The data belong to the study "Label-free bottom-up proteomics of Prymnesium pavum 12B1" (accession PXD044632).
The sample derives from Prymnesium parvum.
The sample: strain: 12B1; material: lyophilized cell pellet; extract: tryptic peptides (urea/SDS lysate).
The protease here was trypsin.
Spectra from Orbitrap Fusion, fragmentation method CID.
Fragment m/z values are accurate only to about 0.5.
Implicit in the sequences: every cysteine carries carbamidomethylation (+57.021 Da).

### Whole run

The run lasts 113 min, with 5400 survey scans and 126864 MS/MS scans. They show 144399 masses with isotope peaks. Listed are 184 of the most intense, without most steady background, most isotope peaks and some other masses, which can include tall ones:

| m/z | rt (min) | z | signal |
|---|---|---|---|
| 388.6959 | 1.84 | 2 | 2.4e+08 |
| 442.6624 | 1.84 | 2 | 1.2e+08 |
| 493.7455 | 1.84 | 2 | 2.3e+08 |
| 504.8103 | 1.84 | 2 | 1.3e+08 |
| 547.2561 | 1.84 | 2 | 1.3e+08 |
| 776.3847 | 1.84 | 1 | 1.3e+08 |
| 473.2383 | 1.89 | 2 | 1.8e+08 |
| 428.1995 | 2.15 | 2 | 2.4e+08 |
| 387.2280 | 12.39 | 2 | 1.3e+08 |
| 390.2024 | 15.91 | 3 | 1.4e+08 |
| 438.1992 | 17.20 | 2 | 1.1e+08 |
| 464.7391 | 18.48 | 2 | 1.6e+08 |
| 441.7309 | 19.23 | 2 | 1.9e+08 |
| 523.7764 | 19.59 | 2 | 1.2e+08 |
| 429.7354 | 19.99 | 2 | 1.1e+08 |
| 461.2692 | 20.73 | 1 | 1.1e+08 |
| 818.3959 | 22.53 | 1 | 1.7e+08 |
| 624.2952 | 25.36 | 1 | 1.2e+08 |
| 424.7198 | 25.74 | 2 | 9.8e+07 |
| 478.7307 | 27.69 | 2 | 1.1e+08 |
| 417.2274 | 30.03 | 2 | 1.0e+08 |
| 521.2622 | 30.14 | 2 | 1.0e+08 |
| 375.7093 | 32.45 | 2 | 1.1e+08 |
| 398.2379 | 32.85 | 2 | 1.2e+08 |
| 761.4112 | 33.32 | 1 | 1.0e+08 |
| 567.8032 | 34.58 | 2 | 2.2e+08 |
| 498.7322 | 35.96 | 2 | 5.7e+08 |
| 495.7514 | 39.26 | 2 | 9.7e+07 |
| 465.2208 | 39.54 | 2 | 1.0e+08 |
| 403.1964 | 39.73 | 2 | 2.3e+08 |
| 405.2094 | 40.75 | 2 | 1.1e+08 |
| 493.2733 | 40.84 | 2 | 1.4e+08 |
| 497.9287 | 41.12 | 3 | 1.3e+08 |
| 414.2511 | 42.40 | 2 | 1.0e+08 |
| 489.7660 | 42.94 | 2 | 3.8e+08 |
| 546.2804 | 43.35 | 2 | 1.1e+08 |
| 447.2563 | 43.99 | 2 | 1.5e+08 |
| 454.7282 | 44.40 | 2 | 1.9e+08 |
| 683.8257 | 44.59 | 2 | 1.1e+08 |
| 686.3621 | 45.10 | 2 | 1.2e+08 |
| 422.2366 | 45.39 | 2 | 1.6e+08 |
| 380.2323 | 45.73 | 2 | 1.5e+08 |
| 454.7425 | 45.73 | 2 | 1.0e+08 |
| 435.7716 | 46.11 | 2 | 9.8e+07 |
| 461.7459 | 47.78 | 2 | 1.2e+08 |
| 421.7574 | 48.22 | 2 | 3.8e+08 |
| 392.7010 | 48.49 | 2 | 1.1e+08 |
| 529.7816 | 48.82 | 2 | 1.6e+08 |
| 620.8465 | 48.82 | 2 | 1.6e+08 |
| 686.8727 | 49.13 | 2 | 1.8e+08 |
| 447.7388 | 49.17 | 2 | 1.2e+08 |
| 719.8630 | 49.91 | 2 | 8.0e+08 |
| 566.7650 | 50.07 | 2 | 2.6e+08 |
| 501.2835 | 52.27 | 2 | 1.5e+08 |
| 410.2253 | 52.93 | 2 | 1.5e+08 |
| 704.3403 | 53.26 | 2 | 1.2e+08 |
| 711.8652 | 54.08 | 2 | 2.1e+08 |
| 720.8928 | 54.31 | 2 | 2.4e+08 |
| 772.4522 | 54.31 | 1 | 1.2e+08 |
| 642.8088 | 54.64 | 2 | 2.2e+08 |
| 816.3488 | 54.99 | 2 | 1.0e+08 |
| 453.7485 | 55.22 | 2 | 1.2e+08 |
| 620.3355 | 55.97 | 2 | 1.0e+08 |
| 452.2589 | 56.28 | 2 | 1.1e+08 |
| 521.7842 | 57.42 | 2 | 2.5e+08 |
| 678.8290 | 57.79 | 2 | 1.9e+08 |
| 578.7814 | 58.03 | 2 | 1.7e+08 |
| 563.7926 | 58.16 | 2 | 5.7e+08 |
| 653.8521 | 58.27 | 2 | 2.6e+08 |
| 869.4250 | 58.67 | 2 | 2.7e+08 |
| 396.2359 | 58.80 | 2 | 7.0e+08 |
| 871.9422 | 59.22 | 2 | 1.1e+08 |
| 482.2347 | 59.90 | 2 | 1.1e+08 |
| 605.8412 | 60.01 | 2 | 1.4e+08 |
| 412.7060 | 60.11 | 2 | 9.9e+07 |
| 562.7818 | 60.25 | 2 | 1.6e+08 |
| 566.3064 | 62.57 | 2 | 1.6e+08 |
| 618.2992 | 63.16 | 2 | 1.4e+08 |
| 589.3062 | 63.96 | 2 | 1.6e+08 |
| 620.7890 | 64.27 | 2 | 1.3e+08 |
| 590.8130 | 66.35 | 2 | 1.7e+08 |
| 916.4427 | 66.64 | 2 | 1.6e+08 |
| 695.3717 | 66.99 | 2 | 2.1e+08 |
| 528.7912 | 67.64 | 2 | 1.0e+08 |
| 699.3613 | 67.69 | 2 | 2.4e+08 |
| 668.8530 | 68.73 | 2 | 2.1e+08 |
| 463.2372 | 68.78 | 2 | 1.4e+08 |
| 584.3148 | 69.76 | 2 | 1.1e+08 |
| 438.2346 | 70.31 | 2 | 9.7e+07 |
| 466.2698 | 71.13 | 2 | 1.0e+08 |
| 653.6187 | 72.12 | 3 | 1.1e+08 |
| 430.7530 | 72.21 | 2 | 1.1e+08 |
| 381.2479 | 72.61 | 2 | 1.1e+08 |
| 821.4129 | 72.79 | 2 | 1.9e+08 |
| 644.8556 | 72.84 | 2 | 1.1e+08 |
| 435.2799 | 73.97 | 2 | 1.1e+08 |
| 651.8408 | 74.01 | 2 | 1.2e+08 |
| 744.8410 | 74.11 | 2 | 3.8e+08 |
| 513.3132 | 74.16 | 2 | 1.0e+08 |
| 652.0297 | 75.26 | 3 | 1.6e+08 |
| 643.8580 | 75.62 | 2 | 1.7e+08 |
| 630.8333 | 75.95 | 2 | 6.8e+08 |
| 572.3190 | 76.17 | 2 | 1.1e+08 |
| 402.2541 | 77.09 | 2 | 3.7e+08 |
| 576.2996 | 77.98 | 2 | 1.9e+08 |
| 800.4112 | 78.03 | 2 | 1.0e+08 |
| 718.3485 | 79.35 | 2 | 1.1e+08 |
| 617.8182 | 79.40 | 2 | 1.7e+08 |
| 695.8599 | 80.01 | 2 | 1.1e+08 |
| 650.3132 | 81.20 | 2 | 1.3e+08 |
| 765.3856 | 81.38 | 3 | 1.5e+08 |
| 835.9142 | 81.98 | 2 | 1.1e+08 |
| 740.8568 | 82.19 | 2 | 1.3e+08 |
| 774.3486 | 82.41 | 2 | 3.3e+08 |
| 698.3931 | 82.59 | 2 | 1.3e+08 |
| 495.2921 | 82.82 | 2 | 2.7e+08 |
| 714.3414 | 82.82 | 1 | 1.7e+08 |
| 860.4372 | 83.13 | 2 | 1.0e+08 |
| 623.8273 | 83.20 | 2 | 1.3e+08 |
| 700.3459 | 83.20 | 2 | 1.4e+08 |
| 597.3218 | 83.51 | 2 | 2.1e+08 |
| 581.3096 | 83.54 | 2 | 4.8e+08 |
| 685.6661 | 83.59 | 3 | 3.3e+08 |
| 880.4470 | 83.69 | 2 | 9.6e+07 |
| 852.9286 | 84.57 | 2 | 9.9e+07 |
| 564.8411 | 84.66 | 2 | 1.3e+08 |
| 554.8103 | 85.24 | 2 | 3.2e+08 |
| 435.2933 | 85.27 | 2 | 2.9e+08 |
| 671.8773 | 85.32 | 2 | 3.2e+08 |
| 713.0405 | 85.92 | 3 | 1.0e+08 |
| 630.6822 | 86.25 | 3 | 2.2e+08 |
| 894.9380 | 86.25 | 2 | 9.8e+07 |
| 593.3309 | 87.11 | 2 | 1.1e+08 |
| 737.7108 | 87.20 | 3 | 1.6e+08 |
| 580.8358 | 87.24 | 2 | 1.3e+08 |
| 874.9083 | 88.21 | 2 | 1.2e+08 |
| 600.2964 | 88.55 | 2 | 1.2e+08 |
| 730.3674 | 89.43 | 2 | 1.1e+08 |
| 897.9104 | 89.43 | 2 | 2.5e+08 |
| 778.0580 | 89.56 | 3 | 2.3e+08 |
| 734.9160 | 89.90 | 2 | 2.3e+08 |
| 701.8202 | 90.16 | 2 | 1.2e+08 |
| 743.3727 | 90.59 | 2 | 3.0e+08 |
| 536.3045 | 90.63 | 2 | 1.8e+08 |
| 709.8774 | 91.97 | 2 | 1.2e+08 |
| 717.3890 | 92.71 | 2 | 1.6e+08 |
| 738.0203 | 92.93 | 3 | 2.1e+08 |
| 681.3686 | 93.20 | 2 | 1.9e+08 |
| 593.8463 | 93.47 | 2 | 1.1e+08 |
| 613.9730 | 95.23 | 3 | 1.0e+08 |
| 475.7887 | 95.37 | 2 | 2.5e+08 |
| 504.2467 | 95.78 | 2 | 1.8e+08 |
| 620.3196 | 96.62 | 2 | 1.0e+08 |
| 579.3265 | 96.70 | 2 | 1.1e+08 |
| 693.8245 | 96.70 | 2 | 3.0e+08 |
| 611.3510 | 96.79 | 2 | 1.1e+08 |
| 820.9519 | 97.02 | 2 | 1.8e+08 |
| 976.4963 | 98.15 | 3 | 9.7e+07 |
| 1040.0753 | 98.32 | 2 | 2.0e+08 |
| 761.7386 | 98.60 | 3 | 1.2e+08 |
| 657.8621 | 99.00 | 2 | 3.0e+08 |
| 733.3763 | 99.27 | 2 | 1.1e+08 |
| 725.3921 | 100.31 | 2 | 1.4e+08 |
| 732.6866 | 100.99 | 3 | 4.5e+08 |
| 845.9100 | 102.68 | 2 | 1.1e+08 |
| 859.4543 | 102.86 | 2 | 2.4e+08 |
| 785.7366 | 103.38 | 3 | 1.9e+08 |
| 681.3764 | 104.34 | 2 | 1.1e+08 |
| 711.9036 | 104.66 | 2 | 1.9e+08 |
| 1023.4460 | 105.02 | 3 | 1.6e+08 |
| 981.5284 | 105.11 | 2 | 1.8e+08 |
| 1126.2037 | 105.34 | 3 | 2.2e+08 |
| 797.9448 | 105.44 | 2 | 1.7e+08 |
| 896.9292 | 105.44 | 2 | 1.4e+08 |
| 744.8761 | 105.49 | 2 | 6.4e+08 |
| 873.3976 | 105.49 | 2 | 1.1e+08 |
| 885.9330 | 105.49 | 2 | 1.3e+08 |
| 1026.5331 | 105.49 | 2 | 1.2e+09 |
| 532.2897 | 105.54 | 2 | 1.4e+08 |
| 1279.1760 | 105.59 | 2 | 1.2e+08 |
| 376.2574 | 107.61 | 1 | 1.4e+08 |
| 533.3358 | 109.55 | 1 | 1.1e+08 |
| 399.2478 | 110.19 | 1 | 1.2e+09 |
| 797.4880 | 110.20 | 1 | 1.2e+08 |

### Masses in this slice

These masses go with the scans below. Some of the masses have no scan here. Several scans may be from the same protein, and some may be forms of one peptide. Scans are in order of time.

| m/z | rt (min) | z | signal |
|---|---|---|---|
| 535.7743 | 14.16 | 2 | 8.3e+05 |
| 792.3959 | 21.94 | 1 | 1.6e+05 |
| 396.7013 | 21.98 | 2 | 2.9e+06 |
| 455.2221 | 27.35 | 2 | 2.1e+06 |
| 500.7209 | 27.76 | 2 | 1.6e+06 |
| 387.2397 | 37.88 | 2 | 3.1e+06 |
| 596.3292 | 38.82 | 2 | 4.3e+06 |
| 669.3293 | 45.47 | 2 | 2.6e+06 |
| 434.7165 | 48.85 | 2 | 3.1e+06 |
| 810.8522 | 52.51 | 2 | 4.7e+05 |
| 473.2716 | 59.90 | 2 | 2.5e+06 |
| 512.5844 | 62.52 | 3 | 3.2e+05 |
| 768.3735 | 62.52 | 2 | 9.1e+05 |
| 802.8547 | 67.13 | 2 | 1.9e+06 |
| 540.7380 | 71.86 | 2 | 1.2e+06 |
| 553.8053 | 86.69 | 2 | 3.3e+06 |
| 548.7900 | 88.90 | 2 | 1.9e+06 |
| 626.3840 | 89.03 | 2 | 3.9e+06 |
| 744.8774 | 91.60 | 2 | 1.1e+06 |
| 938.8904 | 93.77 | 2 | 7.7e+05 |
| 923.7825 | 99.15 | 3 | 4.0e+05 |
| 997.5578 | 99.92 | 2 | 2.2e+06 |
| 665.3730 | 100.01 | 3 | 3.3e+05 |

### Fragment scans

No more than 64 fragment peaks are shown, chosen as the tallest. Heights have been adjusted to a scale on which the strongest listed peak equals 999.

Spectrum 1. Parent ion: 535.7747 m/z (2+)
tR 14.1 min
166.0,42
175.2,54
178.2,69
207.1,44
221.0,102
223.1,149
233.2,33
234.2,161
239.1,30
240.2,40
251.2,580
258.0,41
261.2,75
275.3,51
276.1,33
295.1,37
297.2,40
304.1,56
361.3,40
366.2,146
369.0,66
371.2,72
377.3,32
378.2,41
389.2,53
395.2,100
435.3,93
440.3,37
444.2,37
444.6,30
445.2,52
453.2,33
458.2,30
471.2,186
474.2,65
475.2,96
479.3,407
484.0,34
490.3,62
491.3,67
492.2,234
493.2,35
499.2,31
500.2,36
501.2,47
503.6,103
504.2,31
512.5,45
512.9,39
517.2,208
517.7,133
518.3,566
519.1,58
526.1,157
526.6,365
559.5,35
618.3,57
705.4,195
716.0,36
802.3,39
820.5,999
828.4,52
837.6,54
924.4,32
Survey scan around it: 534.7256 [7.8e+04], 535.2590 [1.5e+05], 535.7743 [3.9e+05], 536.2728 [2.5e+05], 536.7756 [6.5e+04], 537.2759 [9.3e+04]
Candidates:
#1 LHDSSSPISK	99%
Ions assigned: [(223.1, "a2"), (233.2, "b2-18"), (234.2, "y2"), (251.2, "b2"), (366.2, "b3"), (435.3, "b4-18"), (453.2, "b4"), (479.3, "y9^2"), (526.6, "precursor-18^2"), (618.3, "y6"), (705.4, "y7"), (802.3, "y8-18"), (820.5, "y8"), (837.6, "b8"), (924.4, "b9")]

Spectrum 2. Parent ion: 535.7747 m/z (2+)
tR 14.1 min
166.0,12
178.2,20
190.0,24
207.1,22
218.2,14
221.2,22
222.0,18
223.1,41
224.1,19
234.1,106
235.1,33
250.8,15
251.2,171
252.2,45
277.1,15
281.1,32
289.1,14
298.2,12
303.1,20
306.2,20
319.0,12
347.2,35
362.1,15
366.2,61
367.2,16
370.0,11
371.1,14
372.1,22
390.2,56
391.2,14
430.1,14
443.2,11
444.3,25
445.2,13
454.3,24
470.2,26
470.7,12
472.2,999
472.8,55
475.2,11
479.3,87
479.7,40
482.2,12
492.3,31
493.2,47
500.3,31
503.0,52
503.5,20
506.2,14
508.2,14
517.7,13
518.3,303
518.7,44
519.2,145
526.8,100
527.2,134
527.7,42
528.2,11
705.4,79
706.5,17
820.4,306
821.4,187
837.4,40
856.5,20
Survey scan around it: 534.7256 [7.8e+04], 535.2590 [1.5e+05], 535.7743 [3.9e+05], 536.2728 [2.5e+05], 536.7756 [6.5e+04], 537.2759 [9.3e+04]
The same precursor as scan 1 and at about the same time. Recurring here: that scan's b2, b3, b8, y2, y7, y8 and y9^2.
Candidates:
#1 LHDSSSPISK	99%
Ions assigned: [(223.1, "a2"), (234.1, "y2"), (251.2, "b2"), (347.2, "y3"), (366.2, "b3"), (367.2, "b3 isotope"), (444.3, "y4"), (479.3, "y9^2"), (526.8, "precursor-18^2"), (705.4, "y7"), (706.5, "y7 isotope"), (820.4, "y8"), (821.4, "y8 isotope"), (837.4, "b8")]

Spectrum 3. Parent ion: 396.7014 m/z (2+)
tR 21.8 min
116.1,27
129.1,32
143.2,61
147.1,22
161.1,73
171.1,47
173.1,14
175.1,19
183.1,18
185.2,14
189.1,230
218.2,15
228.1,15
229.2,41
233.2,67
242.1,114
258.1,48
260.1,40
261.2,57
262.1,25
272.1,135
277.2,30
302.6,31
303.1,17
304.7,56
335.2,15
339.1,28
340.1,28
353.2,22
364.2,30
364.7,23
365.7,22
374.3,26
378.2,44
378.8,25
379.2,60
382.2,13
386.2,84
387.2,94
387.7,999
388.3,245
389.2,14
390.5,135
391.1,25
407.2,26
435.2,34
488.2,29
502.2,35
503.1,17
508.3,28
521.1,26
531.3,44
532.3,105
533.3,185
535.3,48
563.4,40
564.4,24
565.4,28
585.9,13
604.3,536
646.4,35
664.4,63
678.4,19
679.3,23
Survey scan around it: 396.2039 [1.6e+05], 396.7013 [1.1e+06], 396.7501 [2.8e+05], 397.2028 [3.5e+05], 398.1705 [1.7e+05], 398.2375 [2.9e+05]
Candidates:
#1 STAFNPR	99%
Ions assigned: [(161.1, "a2"), (171.1, "b2-18"), (175.1, "y1"), (189.1, "b2"), (242.1, "b3-18"), (260.1, "b3"), (272.1, "y2"), (379.2, "a4"), (386.2, "y3"), (387.7, "precursor-18^2"), (407.2, "b4"), (533.3, "y4"), (604.3, "y5")]

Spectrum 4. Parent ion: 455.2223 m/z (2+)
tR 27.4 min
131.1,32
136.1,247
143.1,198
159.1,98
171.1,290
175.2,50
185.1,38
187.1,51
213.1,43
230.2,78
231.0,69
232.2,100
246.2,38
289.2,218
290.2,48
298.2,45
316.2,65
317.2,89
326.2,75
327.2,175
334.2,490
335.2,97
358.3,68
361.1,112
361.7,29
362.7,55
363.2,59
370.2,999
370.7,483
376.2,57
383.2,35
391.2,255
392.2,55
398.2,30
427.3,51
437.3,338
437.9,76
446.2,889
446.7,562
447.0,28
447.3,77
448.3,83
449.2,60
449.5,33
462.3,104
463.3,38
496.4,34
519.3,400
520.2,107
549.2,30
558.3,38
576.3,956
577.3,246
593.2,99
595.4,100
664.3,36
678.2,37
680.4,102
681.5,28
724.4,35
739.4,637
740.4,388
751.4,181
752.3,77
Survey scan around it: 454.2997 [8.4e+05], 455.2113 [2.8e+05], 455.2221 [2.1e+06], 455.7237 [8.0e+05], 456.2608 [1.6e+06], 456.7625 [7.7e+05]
Candidates:
#1 GLYGGTEGR	99%
Ions assigned: [(136.1, "immonium Y"), (143.1, "a2"), (171.1, "b2"), (175.2, "y1"), (232.2, "y2"), (316.2, "b3-18"), (317.2, "b3-17"), (334.2, "b3"), (361.1, "y3"), (363.2, "a4"), (370.2, "y7^2"), (391.2, "b4"), (392.2, "b4 isotope"), (446.2, "precursor-18^2"), (448.3, "b5"), (462.3, "y4"), (463.3, "y4 isotope"), (519.3, "y5"), (520.2, "y5 isotope"), (558.3, "y6-18"), (576.3, "y6"), (577.3, "y6 isotope"), (739.4, "y7"), (740.4, "y7 isotope")]

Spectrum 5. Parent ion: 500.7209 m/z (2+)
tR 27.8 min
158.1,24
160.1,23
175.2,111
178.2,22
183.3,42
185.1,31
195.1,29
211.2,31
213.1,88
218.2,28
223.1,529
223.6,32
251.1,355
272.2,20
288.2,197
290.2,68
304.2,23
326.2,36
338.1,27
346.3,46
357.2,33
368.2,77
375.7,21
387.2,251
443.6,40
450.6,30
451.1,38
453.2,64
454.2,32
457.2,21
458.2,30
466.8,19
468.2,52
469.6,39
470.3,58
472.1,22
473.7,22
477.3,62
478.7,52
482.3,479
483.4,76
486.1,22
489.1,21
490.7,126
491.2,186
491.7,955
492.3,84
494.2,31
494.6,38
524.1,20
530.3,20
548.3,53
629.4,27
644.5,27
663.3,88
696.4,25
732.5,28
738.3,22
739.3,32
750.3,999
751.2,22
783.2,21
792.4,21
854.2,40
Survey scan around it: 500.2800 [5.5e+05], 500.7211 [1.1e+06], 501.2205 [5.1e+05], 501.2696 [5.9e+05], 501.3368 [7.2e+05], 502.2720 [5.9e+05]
Candidates:
#1 SYSDAMQAK	99%
Ions assigned: [(218.2, "y2"), (223.1, "a2"), (251.1, "b2"), (338.1, "b3"), (346.3, "y3"), (453.2, "b4"), (477.3, "y4"), (491.7, "precursor-18^2"), (530.3, "y5-18"), (548.3, "y5"), (663.3, "y6"), (750.3, "y7"), (751.2, "y7 isotope")]

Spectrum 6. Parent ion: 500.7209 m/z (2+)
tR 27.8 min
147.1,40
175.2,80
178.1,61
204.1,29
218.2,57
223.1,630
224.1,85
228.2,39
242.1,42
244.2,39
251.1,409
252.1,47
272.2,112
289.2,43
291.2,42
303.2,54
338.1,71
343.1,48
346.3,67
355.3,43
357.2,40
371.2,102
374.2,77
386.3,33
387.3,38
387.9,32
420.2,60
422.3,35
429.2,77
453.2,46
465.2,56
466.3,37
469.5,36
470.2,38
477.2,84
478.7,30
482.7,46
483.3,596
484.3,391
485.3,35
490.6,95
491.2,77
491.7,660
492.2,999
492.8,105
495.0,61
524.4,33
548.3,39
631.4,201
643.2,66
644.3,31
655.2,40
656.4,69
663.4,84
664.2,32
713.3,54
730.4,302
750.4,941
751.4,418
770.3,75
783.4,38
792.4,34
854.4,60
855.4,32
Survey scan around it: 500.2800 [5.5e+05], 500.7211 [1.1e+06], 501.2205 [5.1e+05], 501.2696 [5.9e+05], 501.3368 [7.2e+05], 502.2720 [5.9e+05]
Same precursor as scan 5 and at about the same time. Shared peaks include that scan's b3, b4, y2, y3, y4, y5, y6 and y7.
Candidates:
#1 SYSDAMQAK	99%
Ions assigned: [(147.1, "y1"), (218.2, "y2"), (223.1, "a2"), (251.1, "b2"), (338.1, "b3"), (346.3, "y3"), (453.2, "b4"), (477.2, "y4"), (491.7, "precursor-18^2"), (524.4, "b5"), (548.3, "y5"), (655.2, "b6"), (663.4, "y6"), (750.4, "y7"), (751.4, "y7 isotope"), (783.4, "b7"), (854.4, "b8"), (855.4, "b8 isotope")]

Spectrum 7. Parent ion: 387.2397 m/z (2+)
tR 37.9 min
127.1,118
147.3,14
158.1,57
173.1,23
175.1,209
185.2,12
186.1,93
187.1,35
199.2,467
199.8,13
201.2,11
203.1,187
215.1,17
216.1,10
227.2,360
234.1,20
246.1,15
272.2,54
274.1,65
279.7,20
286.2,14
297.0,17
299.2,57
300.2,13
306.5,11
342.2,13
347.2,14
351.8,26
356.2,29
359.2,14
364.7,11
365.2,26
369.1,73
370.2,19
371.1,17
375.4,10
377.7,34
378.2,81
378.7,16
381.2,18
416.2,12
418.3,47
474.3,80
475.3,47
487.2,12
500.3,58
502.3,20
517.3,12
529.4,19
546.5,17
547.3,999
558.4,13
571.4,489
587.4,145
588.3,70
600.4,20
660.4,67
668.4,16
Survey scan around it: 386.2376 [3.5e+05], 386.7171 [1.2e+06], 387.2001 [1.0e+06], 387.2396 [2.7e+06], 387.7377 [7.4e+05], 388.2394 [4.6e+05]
Candidates:
#1 LIEAISK	65%
#2 LLEALSK	35%
Ions assigned for the first candidate: [(199.2, "a2"), (227.2, "b2"), (274.1, "y5^2"), (356.2, "b3"), (378.2, "precursor-18^2"), (418.3, "y4"), (547.3, "y5"), (660.4, "y6")]

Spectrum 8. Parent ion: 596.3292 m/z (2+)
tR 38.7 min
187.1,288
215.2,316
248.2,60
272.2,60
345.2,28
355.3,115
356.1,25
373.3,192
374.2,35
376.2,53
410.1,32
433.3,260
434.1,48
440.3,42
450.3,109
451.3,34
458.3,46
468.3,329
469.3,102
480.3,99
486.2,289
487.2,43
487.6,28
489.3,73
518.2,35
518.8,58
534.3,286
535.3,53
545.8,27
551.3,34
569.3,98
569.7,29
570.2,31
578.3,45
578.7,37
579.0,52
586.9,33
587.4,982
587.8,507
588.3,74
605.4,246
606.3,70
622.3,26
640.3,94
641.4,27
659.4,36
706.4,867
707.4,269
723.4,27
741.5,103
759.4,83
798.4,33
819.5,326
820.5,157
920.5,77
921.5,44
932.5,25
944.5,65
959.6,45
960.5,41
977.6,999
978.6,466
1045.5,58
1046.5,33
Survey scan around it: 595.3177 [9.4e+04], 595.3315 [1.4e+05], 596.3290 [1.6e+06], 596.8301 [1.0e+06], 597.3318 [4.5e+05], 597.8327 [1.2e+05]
Candidates:
#1 TLGTITATGQTK	99%
Ions assigned: [(187.1, "a2"), (215.2, "b2"), (248.2, "y2"), (272.2, "b3"), (355.3, "b4-18"), (356.1, "b4-18 isotope"), (373.3, "b4"), (374.2, "b4 isotope"), (376.2, "y3"), (433.3, "y4"), (434.1, "y4 isotope"), (458.3, "a5"), (468.3, "b5-18"), (469.3, "b5-18 isotope"), (480.3, "y10-18^2"), (486.2, "b5"), (487.2, "b5 isotope"), (489.3, "y10^2"), (534.3, "y5"), (535.3, "y5 isotope"), (569.3, "b6-18"), (587.8, "precursor-18^2"), (605.4, "y6"), (606.3, "y6 isotope"), (640.3, "b7-18"), (641.4, "b7-18 isotope"), (706.4, "y7"), (707.4, "y7 isotope"), (741.5, "b8-18"), (759.4, "b8"), (798.4, "b9-18"), (819.5, "y8"), (820.5, "y8 isotope"), (920.5, "y9"), (921.5, "y9 isotope"), (944.5, "b10"), (959.6, "y10-18"), (977.6, "y10"), (978.6, "y10 isotope"), (1045.5, "b11"), (1046.5, "b11 isotope")]

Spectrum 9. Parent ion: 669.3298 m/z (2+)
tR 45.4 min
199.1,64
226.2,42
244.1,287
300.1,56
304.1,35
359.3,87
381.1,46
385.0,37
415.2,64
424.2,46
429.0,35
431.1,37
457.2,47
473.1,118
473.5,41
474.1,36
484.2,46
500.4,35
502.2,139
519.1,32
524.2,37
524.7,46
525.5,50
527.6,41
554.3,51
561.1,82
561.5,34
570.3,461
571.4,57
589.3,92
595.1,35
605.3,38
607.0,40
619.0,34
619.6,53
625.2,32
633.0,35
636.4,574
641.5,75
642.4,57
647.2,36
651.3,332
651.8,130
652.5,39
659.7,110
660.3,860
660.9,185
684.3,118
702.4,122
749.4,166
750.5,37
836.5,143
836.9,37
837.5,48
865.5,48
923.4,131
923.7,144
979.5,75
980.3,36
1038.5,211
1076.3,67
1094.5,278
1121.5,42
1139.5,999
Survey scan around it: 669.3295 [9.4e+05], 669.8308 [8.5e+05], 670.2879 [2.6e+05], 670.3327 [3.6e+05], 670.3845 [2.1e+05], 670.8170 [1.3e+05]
Candidates:
#1 VVTDSSIYNDPK	99%
Ions assigned: [(199.1, "b2"), (226.2, "y2-18"), (244.1, "y2"), (300.1, "b3"), (359.3, "y3"), (415.2, "b4"), (473.1, "y4"), (484.2, "b5-18"), (502.2, "b5"), (570.3, "y10^2"), (589.3, "b6"), (636.4, "y5"), (660.3, "precursor-18^2"), (684.3, "b7-18"), (702.4, "b7"), (749.4, "y6"), (750.5, "y6 isotope"), (836.5, "y7"), (865.5, "b8"), (923.7, "y8"), (979.5, "b9"), (1038.5, "y9"), (1094.5, "b10"), (1121.5, "y10-18"), (1139.5, "y10")]

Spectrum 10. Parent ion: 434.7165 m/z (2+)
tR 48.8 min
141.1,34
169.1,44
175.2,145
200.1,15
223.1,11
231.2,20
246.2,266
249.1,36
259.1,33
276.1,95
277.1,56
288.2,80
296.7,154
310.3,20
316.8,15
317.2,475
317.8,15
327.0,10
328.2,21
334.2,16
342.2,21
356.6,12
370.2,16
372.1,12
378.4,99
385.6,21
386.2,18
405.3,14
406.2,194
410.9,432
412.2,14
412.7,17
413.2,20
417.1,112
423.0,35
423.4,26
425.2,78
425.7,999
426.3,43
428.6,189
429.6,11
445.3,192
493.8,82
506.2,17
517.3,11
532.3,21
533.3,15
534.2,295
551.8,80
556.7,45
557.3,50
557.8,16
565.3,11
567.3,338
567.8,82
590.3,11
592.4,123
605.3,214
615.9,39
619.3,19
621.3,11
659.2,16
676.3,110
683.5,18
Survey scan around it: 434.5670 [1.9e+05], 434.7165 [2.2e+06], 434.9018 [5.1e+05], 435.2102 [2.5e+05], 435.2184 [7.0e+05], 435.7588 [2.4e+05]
Candidates:
#1 EFFQAAR	95%
Ions assigned: [(175.2, "y1"), (246.2, "y2"), (249.1, "a2"), (259.1, "b2-18"), (277.1, "b2"), (296.7, "y5^2"), (317.2, "y3"), (406.2, "b3-18"), (425.7, "precursor-18^2"), (445.3, "y4"), (534.2, "b4-18"), (592.4, "y5"), (605.3, "b5-18"), (676.3, "b6-18")]

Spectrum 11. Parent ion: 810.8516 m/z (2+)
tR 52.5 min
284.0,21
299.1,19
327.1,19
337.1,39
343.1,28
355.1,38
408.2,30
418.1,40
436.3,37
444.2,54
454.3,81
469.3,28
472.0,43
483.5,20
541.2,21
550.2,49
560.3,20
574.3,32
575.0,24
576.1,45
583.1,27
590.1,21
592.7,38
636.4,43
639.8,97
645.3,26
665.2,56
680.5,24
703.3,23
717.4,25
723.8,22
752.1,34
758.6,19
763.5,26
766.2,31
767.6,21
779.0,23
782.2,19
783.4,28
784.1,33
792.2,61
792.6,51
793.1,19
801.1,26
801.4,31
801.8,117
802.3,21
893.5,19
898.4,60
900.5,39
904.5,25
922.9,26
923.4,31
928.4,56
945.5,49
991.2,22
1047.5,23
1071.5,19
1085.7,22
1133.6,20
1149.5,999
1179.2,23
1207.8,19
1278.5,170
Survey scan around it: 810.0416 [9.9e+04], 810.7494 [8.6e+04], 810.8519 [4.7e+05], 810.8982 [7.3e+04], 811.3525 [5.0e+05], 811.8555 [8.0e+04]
Candidates:
#1 VGSVEPEEEDDM[Oxidation]LR	90%
Ions assigned: [(343.1, "b4"), (444.2, "a5"), (454.3, "b5-18"), (541.2, "a6"), (550.2, "y4"), (639.8, "y10^2"), (665.2, "y5"), (801.8, "precursor-18^2"), (923.4, "y7"), (928.4, "a9"), (1071.5, "b10"), (1149.5, "y9"), (1278.5, "y10")]

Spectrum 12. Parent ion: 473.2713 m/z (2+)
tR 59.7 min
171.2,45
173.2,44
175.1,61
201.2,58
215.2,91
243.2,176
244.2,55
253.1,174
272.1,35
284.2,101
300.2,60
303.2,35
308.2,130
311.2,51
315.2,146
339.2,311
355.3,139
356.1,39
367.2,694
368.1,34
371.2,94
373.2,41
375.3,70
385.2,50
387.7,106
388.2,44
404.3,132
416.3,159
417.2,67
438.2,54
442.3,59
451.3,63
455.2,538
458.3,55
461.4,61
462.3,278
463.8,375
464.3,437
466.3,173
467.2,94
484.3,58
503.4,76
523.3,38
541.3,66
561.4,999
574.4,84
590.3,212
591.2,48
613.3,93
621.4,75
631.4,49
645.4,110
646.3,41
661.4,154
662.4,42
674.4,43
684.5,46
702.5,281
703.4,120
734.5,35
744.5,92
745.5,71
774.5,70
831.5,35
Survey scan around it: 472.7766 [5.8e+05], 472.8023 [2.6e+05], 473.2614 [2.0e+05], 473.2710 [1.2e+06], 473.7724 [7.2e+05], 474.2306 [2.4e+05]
Candidates:
#1 EAAIVFAPK	99%
Ions assigned: [(173.2, "a2"), (201.2, "b2"), (272.1, "b3"), (315.2, "y3"), (367.2, "b4-18"), (368.1, "b4-18 isotope"), (385.2, "b4"), (462.3, "y4"), (464.3, "precursor-18^2"), (466.3, "b5-18"), (484.3, "b5"), (561.4, "y5"), (613.3, "b6-18"), (631.4, "b6"), (684.5, "b7-18"), (702.5, "b7"), (703.4, "b7 isotope")]

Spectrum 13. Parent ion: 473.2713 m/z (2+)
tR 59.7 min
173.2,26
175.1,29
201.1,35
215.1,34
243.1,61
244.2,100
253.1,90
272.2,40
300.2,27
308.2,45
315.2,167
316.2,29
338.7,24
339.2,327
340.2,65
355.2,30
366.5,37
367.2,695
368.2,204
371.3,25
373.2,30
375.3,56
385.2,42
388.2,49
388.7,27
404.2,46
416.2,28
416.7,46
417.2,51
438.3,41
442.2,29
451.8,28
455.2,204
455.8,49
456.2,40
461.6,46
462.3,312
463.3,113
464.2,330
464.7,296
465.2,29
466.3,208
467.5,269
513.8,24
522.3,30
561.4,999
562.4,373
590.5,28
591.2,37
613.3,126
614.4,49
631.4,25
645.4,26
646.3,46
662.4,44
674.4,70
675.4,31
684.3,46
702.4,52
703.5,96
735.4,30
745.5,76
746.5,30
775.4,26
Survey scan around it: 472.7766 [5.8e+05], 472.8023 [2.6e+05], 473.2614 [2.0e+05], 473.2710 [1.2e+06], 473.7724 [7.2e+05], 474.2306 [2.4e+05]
Same precursor as scan 12 and at about the same time. Recurring here: scan 12's b2, b4, b6, b7, y3, y4 and y5.
Candidates:
#1 EAAIVFAPK	99%
Ions assigned: [(173.2, "a2"), (201.1, "b2"), (244.2, "y2 or a3"), (315.2, "y3"), (367.2, "b4-18"), (368.2, "b4-18 isotope"), (385.2, "b4"), (462.3, "y4"), (463.3, "y4 isotope"), (464.2, "precursor-18^2"), (466.3, "b5-18"), (561.4, "y5"), (562.4, "y5 isotope"), (613.3, "b6-18"), (614.4, "b6-18 isotope"), (631.4, "b6"), (684.3, "b7-18"), (702.4, "b7"), (745.5, "y7"), (746.5, "y7 isotope")]

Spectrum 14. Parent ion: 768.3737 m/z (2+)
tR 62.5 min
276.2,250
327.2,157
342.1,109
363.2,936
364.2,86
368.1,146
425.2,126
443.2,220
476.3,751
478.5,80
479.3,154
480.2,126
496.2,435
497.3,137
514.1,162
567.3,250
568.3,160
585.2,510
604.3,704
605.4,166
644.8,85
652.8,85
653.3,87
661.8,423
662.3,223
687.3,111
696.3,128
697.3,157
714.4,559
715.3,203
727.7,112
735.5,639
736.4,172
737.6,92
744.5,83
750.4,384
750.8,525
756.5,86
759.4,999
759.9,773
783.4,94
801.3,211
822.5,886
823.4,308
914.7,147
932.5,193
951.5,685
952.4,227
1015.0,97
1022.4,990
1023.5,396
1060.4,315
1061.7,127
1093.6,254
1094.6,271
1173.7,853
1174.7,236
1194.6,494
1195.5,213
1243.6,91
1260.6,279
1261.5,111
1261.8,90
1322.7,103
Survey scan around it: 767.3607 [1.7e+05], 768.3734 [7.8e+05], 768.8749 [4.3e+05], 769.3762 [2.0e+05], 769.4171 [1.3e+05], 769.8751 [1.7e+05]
Candidates:
#1 NVQTAAESMQLSTR	99%
Ions assigned: [(276.2, "y2"), (342.1, "b3"), (363.2, "y3"), (364.2, "y3 isotope"), (425.2, "b4-18"), (443.2, "b4"), (476.3, "y4"), (496.2, "b5-18"), (567.3, "b6-18"), (585.2, "b6"), (604.3, "y5"), (605.4, "y5 isotope"), (661.8, "y12^2"), (696.3, "b7-18"), (697.3, "b7-17"), (714.4, "b7"), (715.3, "b7 isotope"), (735.5, "y6"), (736.4, "y6 isotope"), (759.4, "precursor-18^2"), (783.4, "b8-18"), (801.3, "b8"), (822.5, "y7"), (823.4, "y7 isotope"), (932.5, "b9"), (951.5, "y8"), (952.4, "y8 isotope"), (1022.4, "y9"), (1023.5, "y9 isotope"), (1060.4, "b10"), (1093.6, "y10"), (1173.7, "b11"), (1174.7, "b11 isotope"), (1194.6, "y11"), (1195.5, "y11 isotope"), (1243.6, "b12-17"), (1260.6, "b12"), (1261.5, "b12 isotope"), (1322.7, "y12")]

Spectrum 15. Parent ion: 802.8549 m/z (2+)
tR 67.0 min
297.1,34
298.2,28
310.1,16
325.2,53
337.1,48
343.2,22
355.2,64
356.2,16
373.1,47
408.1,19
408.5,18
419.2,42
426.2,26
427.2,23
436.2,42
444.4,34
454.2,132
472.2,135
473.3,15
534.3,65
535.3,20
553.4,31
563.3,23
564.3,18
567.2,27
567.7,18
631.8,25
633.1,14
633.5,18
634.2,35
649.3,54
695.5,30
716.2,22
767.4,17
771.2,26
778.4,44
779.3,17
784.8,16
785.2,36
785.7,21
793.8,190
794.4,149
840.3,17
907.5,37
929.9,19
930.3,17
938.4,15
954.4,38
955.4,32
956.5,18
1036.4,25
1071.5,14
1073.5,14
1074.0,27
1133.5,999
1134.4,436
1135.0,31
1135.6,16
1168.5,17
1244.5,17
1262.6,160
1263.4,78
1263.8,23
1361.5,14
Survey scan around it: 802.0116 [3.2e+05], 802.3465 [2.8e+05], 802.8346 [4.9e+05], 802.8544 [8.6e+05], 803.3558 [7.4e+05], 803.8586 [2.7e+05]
Compared with scan 11, this peptide measures about 15.99 Da lighter. Recurring here: that scan's b4. Shifted by that mass: scan 11's y4 to 534.3, y5 to 649.3, y7 to 907.5, y9 to 1133.5, y10 to 1262.6.
Candidates:
#1 VGSVEPEEEDDMLR	99%
Ions assigned: [(325.2, "b4-18"), (343.2, "b4"), (419.2, "y3"), (444.4, "a5"), (454.2, "b5-18"), (472.2, "b5"), (473.3, "b5 isotope"), (534.3, "y4"), (535.3, "y4 isotope"), (567.2, "y9^2"), (631.8, "y10^2"), (649.3, "y5"), (778.4, "y6"), (779.3, "y6 isotope"), (793.8, "precursor-18^2"), (907.5, "y7"), (938.4, "b9-18"), (1036.4, "y8"), (1133.5, "y9"), (1134.4, "y9 isotope"), (1168.5, "b11-18"), (1262.6, "y10"), (1263.4, "y10 isotope")]

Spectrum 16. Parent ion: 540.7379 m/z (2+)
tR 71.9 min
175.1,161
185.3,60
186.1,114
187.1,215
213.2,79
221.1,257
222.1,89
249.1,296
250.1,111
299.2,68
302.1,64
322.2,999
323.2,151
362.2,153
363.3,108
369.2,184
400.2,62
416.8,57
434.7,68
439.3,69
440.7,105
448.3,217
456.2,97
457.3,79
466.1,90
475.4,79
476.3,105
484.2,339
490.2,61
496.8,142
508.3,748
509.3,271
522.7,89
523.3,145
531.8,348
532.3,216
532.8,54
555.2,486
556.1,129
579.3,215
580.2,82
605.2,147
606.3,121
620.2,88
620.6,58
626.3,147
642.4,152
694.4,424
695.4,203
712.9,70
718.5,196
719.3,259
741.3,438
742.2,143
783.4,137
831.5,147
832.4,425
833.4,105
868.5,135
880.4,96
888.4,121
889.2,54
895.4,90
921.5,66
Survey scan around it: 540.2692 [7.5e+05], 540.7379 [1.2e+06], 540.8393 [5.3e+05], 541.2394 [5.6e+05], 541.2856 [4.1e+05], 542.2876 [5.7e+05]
Candidates:
#1 EAGEDAWFR	99%
Ions assigned: [(175.1, "y1"), (322.2, "y2"), (369.2, "b4-18"), (440.7, "y7^2"), (476.3, "y8^2"), (484.2, "b5-18"), (490.2, "y3-18"), (508.3, "y3"), (509.3, "y3 isotope"), (531.8, "precursor-18^2"), (555.2, "b6-18"), (556.1, "b6-18 isotope"), (579.3, "y4"), (580.2, "y4 isotope"), (694.4, "y5"), (695.4, "y5 isotope"), (741.3, "b7-18"), (742.2, "b7-18 isotope"), (880.4, "y7"), (888.4, "b8-18"), (889.2, "b8-18 isotope")]

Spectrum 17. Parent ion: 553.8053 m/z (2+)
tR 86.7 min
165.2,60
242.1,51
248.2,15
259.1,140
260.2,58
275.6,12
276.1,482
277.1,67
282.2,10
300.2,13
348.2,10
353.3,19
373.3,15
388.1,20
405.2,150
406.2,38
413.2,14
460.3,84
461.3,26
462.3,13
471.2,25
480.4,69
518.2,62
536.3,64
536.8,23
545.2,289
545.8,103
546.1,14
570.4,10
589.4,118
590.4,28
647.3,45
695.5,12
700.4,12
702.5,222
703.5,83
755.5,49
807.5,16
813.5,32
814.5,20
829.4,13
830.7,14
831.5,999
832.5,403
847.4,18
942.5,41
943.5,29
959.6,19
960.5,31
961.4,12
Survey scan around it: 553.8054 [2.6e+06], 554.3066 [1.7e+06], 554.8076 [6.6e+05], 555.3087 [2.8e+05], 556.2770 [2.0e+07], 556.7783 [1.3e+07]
Candidates:
#1 FQELESILK	99%
Ions assigned: [(242.1, "y2-18"), (259.1, "b2-17"), (260.2, "y2"), (276.1, "b2"), (373.3, "y3"), (388.1, "b3-17"), (405.2, "b3"), (406.2, "b3 isotope"), (460.3, "y4"), (461.3, "y4 isotope"), (480.4, "y8^2"), (518.2, "b4"), (545.8, "precursor-17^2"), (589.4, "y5"), (590.4, "y5 isotope"), (647.3, "b5"), (702.5, "y6"), (703.5, "y6 isotope"), (813.5, "y7-18"), (831.5, "y7"), (832.5, "y7 isotope"), (847.4, "b7"), (960.5, "b8"), (961.4, "b8 isotope")]

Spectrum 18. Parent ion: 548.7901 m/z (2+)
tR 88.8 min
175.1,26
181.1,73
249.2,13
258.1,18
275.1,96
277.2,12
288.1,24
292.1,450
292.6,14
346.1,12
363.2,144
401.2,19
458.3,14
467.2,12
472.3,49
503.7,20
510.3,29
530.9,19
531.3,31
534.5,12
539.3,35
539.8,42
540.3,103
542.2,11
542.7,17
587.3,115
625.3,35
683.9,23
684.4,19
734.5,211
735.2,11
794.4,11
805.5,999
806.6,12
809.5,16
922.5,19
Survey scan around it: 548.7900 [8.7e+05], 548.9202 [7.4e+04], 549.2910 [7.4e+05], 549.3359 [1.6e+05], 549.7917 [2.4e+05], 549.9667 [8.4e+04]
Candidates:
#1 YQAFDALLR	99%
Ions assigned: [(175.1, "y1"), (275.1, "b2-17"), (288.1, "y2"), (292.1, "b2"), (363.2, "b3"), (472.3, "y4"), (510.3, "b4"), (539.8, "precursor-18^2"), (587.3, "y5"), (625.3, "b5"), (734.5, "y6"), (805.5, "y7"), (806.6, "y7 isotope"), (922.5, "b8")]

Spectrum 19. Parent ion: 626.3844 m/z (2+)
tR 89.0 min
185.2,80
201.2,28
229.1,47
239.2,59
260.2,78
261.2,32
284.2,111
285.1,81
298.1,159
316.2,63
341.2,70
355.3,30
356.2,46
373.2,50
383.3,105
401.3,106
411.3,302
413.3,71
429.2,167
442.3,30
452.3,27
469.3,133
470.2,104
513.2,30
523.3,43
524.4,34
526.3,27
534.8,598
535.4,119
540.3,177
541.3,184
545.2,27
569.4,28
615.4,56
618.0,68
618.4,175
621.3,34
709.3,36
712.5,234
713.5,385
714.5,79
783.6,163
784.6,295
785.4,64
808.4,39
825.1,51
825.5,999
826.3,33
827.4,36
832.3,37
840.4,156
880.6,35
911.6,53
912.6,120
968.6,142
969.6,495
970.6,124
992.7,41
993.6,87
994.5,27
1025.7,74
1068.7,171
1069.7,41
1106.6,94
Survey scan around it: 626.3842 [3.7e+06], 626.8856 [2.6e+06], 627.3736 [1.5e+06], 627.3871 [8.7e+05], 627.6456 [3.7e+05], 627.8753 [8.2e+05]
Candidates:
#1 ALVGQAPELLLK	99%
Ions assigned: [(185.2, "b2"), (260.2, "y2"), (284.2, "b3"), (341.2, "b4"), (355.3, "y3-18"), (356.2, "y3-17"), (373.2, "y3"), (383.3, "y7-18^2"), (452.3, "b5-17"), (469.3, "b5"), (523.3, "b6-17"), (534.8, "y10^2"), (540.3, "b6"), (615.4, "y5"), (712.5, "y6"), (783.6, "y7"), (911.6, "y8"), (968.6, "y9"), (992.7, "b10")]

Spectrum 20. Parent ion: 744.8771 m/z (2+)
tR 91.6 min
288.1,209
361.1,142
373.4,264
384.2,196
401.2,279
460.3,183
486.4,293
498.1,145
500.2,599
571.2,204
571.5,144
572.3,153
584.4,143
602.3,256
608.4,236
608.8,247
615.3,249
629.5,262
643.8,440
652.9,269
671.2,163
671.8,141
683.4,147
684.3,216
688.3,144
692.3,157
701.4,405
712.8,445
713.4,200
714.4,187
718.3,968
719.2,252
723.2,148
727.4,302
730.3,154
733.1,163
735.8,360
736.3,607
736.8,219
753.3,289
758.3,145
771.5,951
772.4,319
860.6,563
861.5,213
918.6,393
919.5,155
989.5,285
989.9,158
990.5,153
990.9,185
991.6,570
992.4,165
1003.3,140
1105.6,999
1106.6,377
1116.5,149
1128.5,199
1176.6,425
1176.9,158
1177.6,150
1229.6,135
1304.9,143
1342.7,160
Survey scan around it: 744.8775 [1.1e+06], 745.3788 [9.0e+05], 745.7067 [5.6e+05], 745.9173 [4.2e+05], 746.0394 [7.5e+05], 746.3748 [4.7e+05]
Candidates:
#1 SPQANMDMQLLLK	99%
Ions assigned: [(373.4, "y3"), (384.2, "b4"), (486.4, "y4"), (629.5, "b6"), (652.9, "y11^2"), (701.4, "y12^2"), (727.4, "b7-17"), (736.3, "precursor-18^2"), (860.6, "y7"), (861.5, "y7 isotope"), (991.6, "y8"), (992.4, "y8 isotope"), (1003.3, "b9"), (1105.6, "y9"), (1106.6, "y9 isotope"), (1116.5, "b10"), (1176.6, "y10"), (1229.6, "b11"), (1304.9, "y11"), (1342.7, "b12")]

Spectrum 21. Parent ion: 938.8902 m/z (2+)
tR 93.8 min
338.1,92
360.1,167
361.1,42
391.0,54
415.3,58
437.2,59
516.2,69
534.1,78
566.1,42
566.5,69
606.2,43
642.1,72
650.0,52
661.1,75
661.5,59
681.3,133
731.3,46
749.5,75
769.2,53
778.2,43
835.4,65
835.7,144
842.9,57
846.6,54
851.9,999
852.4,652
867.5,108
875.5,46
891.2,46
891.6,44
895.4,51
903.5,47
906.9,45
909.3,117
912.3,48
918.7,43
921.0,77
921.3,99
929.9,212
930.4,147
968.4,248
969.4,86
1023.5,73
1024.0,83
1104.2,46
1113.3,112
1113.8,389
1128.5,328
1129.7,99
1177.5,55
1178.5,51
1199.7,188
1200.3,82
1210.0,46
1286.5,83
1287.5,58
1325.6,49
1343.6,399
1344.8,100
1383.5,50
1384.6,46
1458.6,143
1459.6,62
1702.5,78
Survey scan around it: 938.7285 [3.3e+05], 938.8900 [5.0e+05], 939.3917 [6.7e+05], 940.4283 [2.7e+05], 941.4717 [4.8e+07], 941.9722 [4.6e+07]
Candidates:
#1 SSPFDGSACTWDEVYR	99%
Ions assigned: [(338.1, "y2"), (437.2, "y3"), (516.2, "b5-18"), (566.5, "y4"), (681.3, "y5"), (731.3, "b8-18"), (851.9, "y14^2"), (867.5, "y6"), (895.4, "y15^2"), (909.3, "b9"), (929.9, "precursor-18^2"), (968.4, "y7"), (969.4, "y7 isotope"), (1128.5, "y8"), (1129.7, "y8 isotope"), (1199.7, "y9"), (1286.5, "y10"), (1287.5, "y10 isotope"), (1325.6, "y11-18"), (1343.6, "y11"), (1344.8, "y11 isotope"), (1458.6, "y12"), (1459.6, "y12 isotope")]

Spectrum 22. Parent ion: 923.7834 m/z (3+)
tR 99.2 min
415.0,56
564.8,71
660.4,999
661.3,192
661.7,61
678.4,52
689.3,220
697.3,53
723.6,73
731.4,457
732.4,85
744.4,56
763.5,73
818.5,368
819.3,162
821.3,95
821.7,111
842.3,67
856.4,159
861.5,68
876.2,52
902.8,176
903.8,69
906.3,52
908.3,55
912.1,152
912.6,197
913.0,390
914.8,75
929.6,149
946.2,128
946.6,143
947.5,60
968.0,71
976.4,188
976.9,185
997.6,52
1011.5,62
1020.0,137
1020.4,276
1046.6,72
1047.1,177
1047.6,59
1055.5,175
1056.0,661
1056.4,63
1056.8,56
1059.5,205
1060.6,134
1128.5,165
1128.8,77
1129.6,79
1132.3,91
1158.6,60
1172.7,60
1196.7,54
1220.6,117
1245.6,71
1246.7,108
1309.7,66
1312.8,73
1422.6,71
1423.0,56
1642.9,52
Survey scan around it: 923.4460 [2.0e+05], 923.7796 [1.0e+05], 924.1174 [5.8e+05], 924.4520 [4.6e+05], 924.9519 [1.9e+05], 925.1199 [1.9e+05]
Candidates:
#1 RPSLQGQTEMPIGEWLQSAPSDDVK	90%
Ions assigned: [(564.8, "b10^2"), (660.4, "y6"), (661.3, "y6 isotope"), (689.3, "b13-18^2"), (731.4, "y7"), (732.4, "y7 isotope"), (818.5, "y8"), (819.3, "y8 isotope"), (821.7, "y15^2"), (856.4, "b15^2"), (912.6, "b16^2"), (929.6, "y9-17"), (946.6, "y9"), (947.5, "y9 isotope"), (976.4, "b17^2"), (997.6, "b9"), (1020.4, "b18^2"), (1046.6, "b19-18^2"), (1056.0, "b19^2"), (1059.5, "y10"), (1060.6, "y10 isotope"), (1128.5, "b10"), (1158.6, "y21^2"), (1245.6, "y11")]

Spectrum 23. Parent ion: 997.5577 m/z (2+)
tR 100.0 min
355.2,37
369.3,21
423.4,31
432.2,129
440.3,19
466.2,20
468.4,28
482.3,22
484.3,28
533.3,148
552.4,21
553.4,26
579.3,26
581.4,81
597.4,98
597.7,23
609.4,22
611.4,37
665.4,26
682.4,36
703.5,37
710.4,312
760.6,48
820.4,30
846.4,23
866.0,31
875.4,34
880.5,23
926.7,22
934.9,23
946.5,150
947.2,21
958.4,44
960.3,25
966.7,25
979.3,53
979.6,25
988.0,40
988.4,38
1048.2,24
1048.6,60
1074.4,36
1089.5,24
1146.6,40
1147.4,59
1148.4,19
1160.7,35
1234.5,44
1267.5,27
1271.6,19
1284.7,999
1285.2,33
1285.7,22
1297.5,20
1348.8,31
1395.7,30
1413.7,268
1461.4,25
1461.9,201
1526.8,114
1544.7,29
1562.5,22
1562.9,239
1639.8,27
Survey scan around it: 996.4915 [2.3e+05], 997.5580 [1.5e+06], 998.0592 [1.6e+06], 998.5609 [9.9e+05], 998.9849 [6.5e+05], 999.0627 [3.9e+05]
Candidates:
#1 VAAILLEPLQGEGGITPSTK	99%
Ions assigned: [(355.2, "b4"), (432.2, "y4"), (440.3, "a5"), (468.4, "b5"), (533.3, "y5"), (553.4, "a6"), (581.4, "b6"), (682.4, "a7"), (703.5, "y7"), (710.4, "b7"), (820.4, "y16^2"), (946.5, "y10"), (1048.6, "b10"), (1284.7, "y13"), (1348.8, "b14"), (1395.7, "y14-18"), (1413.7, "y14"), (1461.9, "b15"), (1526.8, "y15"), (1562.9, "b16"), (1639.8, "y16")]

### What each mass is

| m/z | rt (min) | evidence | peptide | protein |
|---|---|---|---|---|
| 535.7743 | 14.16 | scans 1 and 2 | LHDSSSPISK | MIR domain-containing protein (A0AB34K5R9) |
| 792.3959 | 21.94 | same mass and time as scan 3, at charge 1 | STAFNPR | Uncharacterized protein (A0AB34IQU1) |
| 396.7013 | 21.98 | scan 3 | STAFNPR | Uncharacterized protein (A0AB34IQU1) |
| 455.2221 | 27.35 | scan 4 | GLYGGTEGR | MIR domain-containing protein (A0AB34K5R9) |
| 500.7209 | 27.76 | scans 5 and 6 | SYSDAMQAK | MIR domain-containing protein (A0AB34K5R9) |
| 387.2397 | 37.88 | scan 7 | LIEAISK (I or L uncertain) | acetylornithine transaminase (A0AB34K9J0) |
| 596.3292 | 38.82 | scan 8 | TLGTITATGQTK | acetylornithine transaminase (A0AB34K9J0) |
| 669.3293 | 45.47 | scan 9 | VVTDSSIYNDPK | MIR domain-containing protein (A0AB34K5R9) |
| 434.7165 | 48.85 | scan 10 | EFFQAAR | acetylornithine transaminase (A0AB34K9J0) |
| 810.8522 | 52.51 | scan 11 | VGSVEPEEEDDM[Oxidation]LR | MIR domain-containing protein (A0AB34K5R9) |
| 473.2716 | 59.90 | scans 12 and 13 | EAAIVFAPK | MIR domain-containing protein (A0AB34K5R9) |
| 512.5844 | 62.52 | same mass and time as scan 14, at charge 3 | NVQTAAESMQLSTR | MIR domain-containing protein (A0AB34K5R9) |
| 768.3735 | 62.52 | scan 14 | NVQTAAESMQLSTR | MIR domain-containing protein (A0AB34K5R9) |
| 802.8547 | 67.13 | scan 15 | VGSVEPEEEDDMLR | MIR domain-containing protein (A0AB34K5R9) |
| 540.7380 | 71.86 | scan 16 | EAGEDAWFR | MIR domain-containing protein (A0AB34K5R9) |
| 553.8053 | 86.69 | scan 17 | FQELESILK | MIR domain-containing protein (A0AB34K5R9) |
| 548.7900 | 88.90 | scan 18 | YQAFDALLR | MIR domain-containing protein (A0AB34K5R9) |
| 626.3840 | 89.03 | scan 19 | ALVGQAPELLLK | MIR domain-containing protein (A0AB34K5R9) |
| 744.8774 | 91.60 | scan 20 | SPQANMDMQLLLK | MIR domain-containing protein (A0AB34K5R9) |
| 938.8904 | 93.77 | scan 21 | SSPFDGSACTWDEVYR | MIR domain-containing protein (A0AB34K5R9) |
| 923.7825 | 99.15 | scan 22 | RPSLQGQTEMPIGEWLQSAPSDDVK | MIR domain-containing protein (A0AB34K5R9) |
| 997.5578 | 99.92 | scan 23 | VAAILLEPLQGEGGITPSTK | acetylornithine transaminase (A0AB34K9J0) |
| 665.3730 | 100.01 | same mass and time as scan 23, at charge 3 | VAAILLEPLQGEGGITPSTK | acetylornithine transaminase (A0AB34K9J0) |

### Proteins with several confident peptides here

- Scans 1, 2, 4, 5, 6, 9, 11, 12, 13, 14, 15, 16, 17, 18, 19, 20, 21 and 22: 14 peptides of MIR domain-containing protein (AB1Y20_000761, A0AB34K5R9). These scans cover residues 52-60, 125-133, 189-204, 341-354, 594-605, 631-655, 691-702, 738-751, 937-946, 957-965, 990-998, 1051-1059, 1140-1148 and 1224-1236 of its 2629 residues.
- Scans 7, 8, 10 and 23: 4 peptides of acetylornithine transaminase (AB1Y20_000970, A0AB34K9J0). These scans cover residues 95-101, 177-188 and 234-260 of its 453 residues.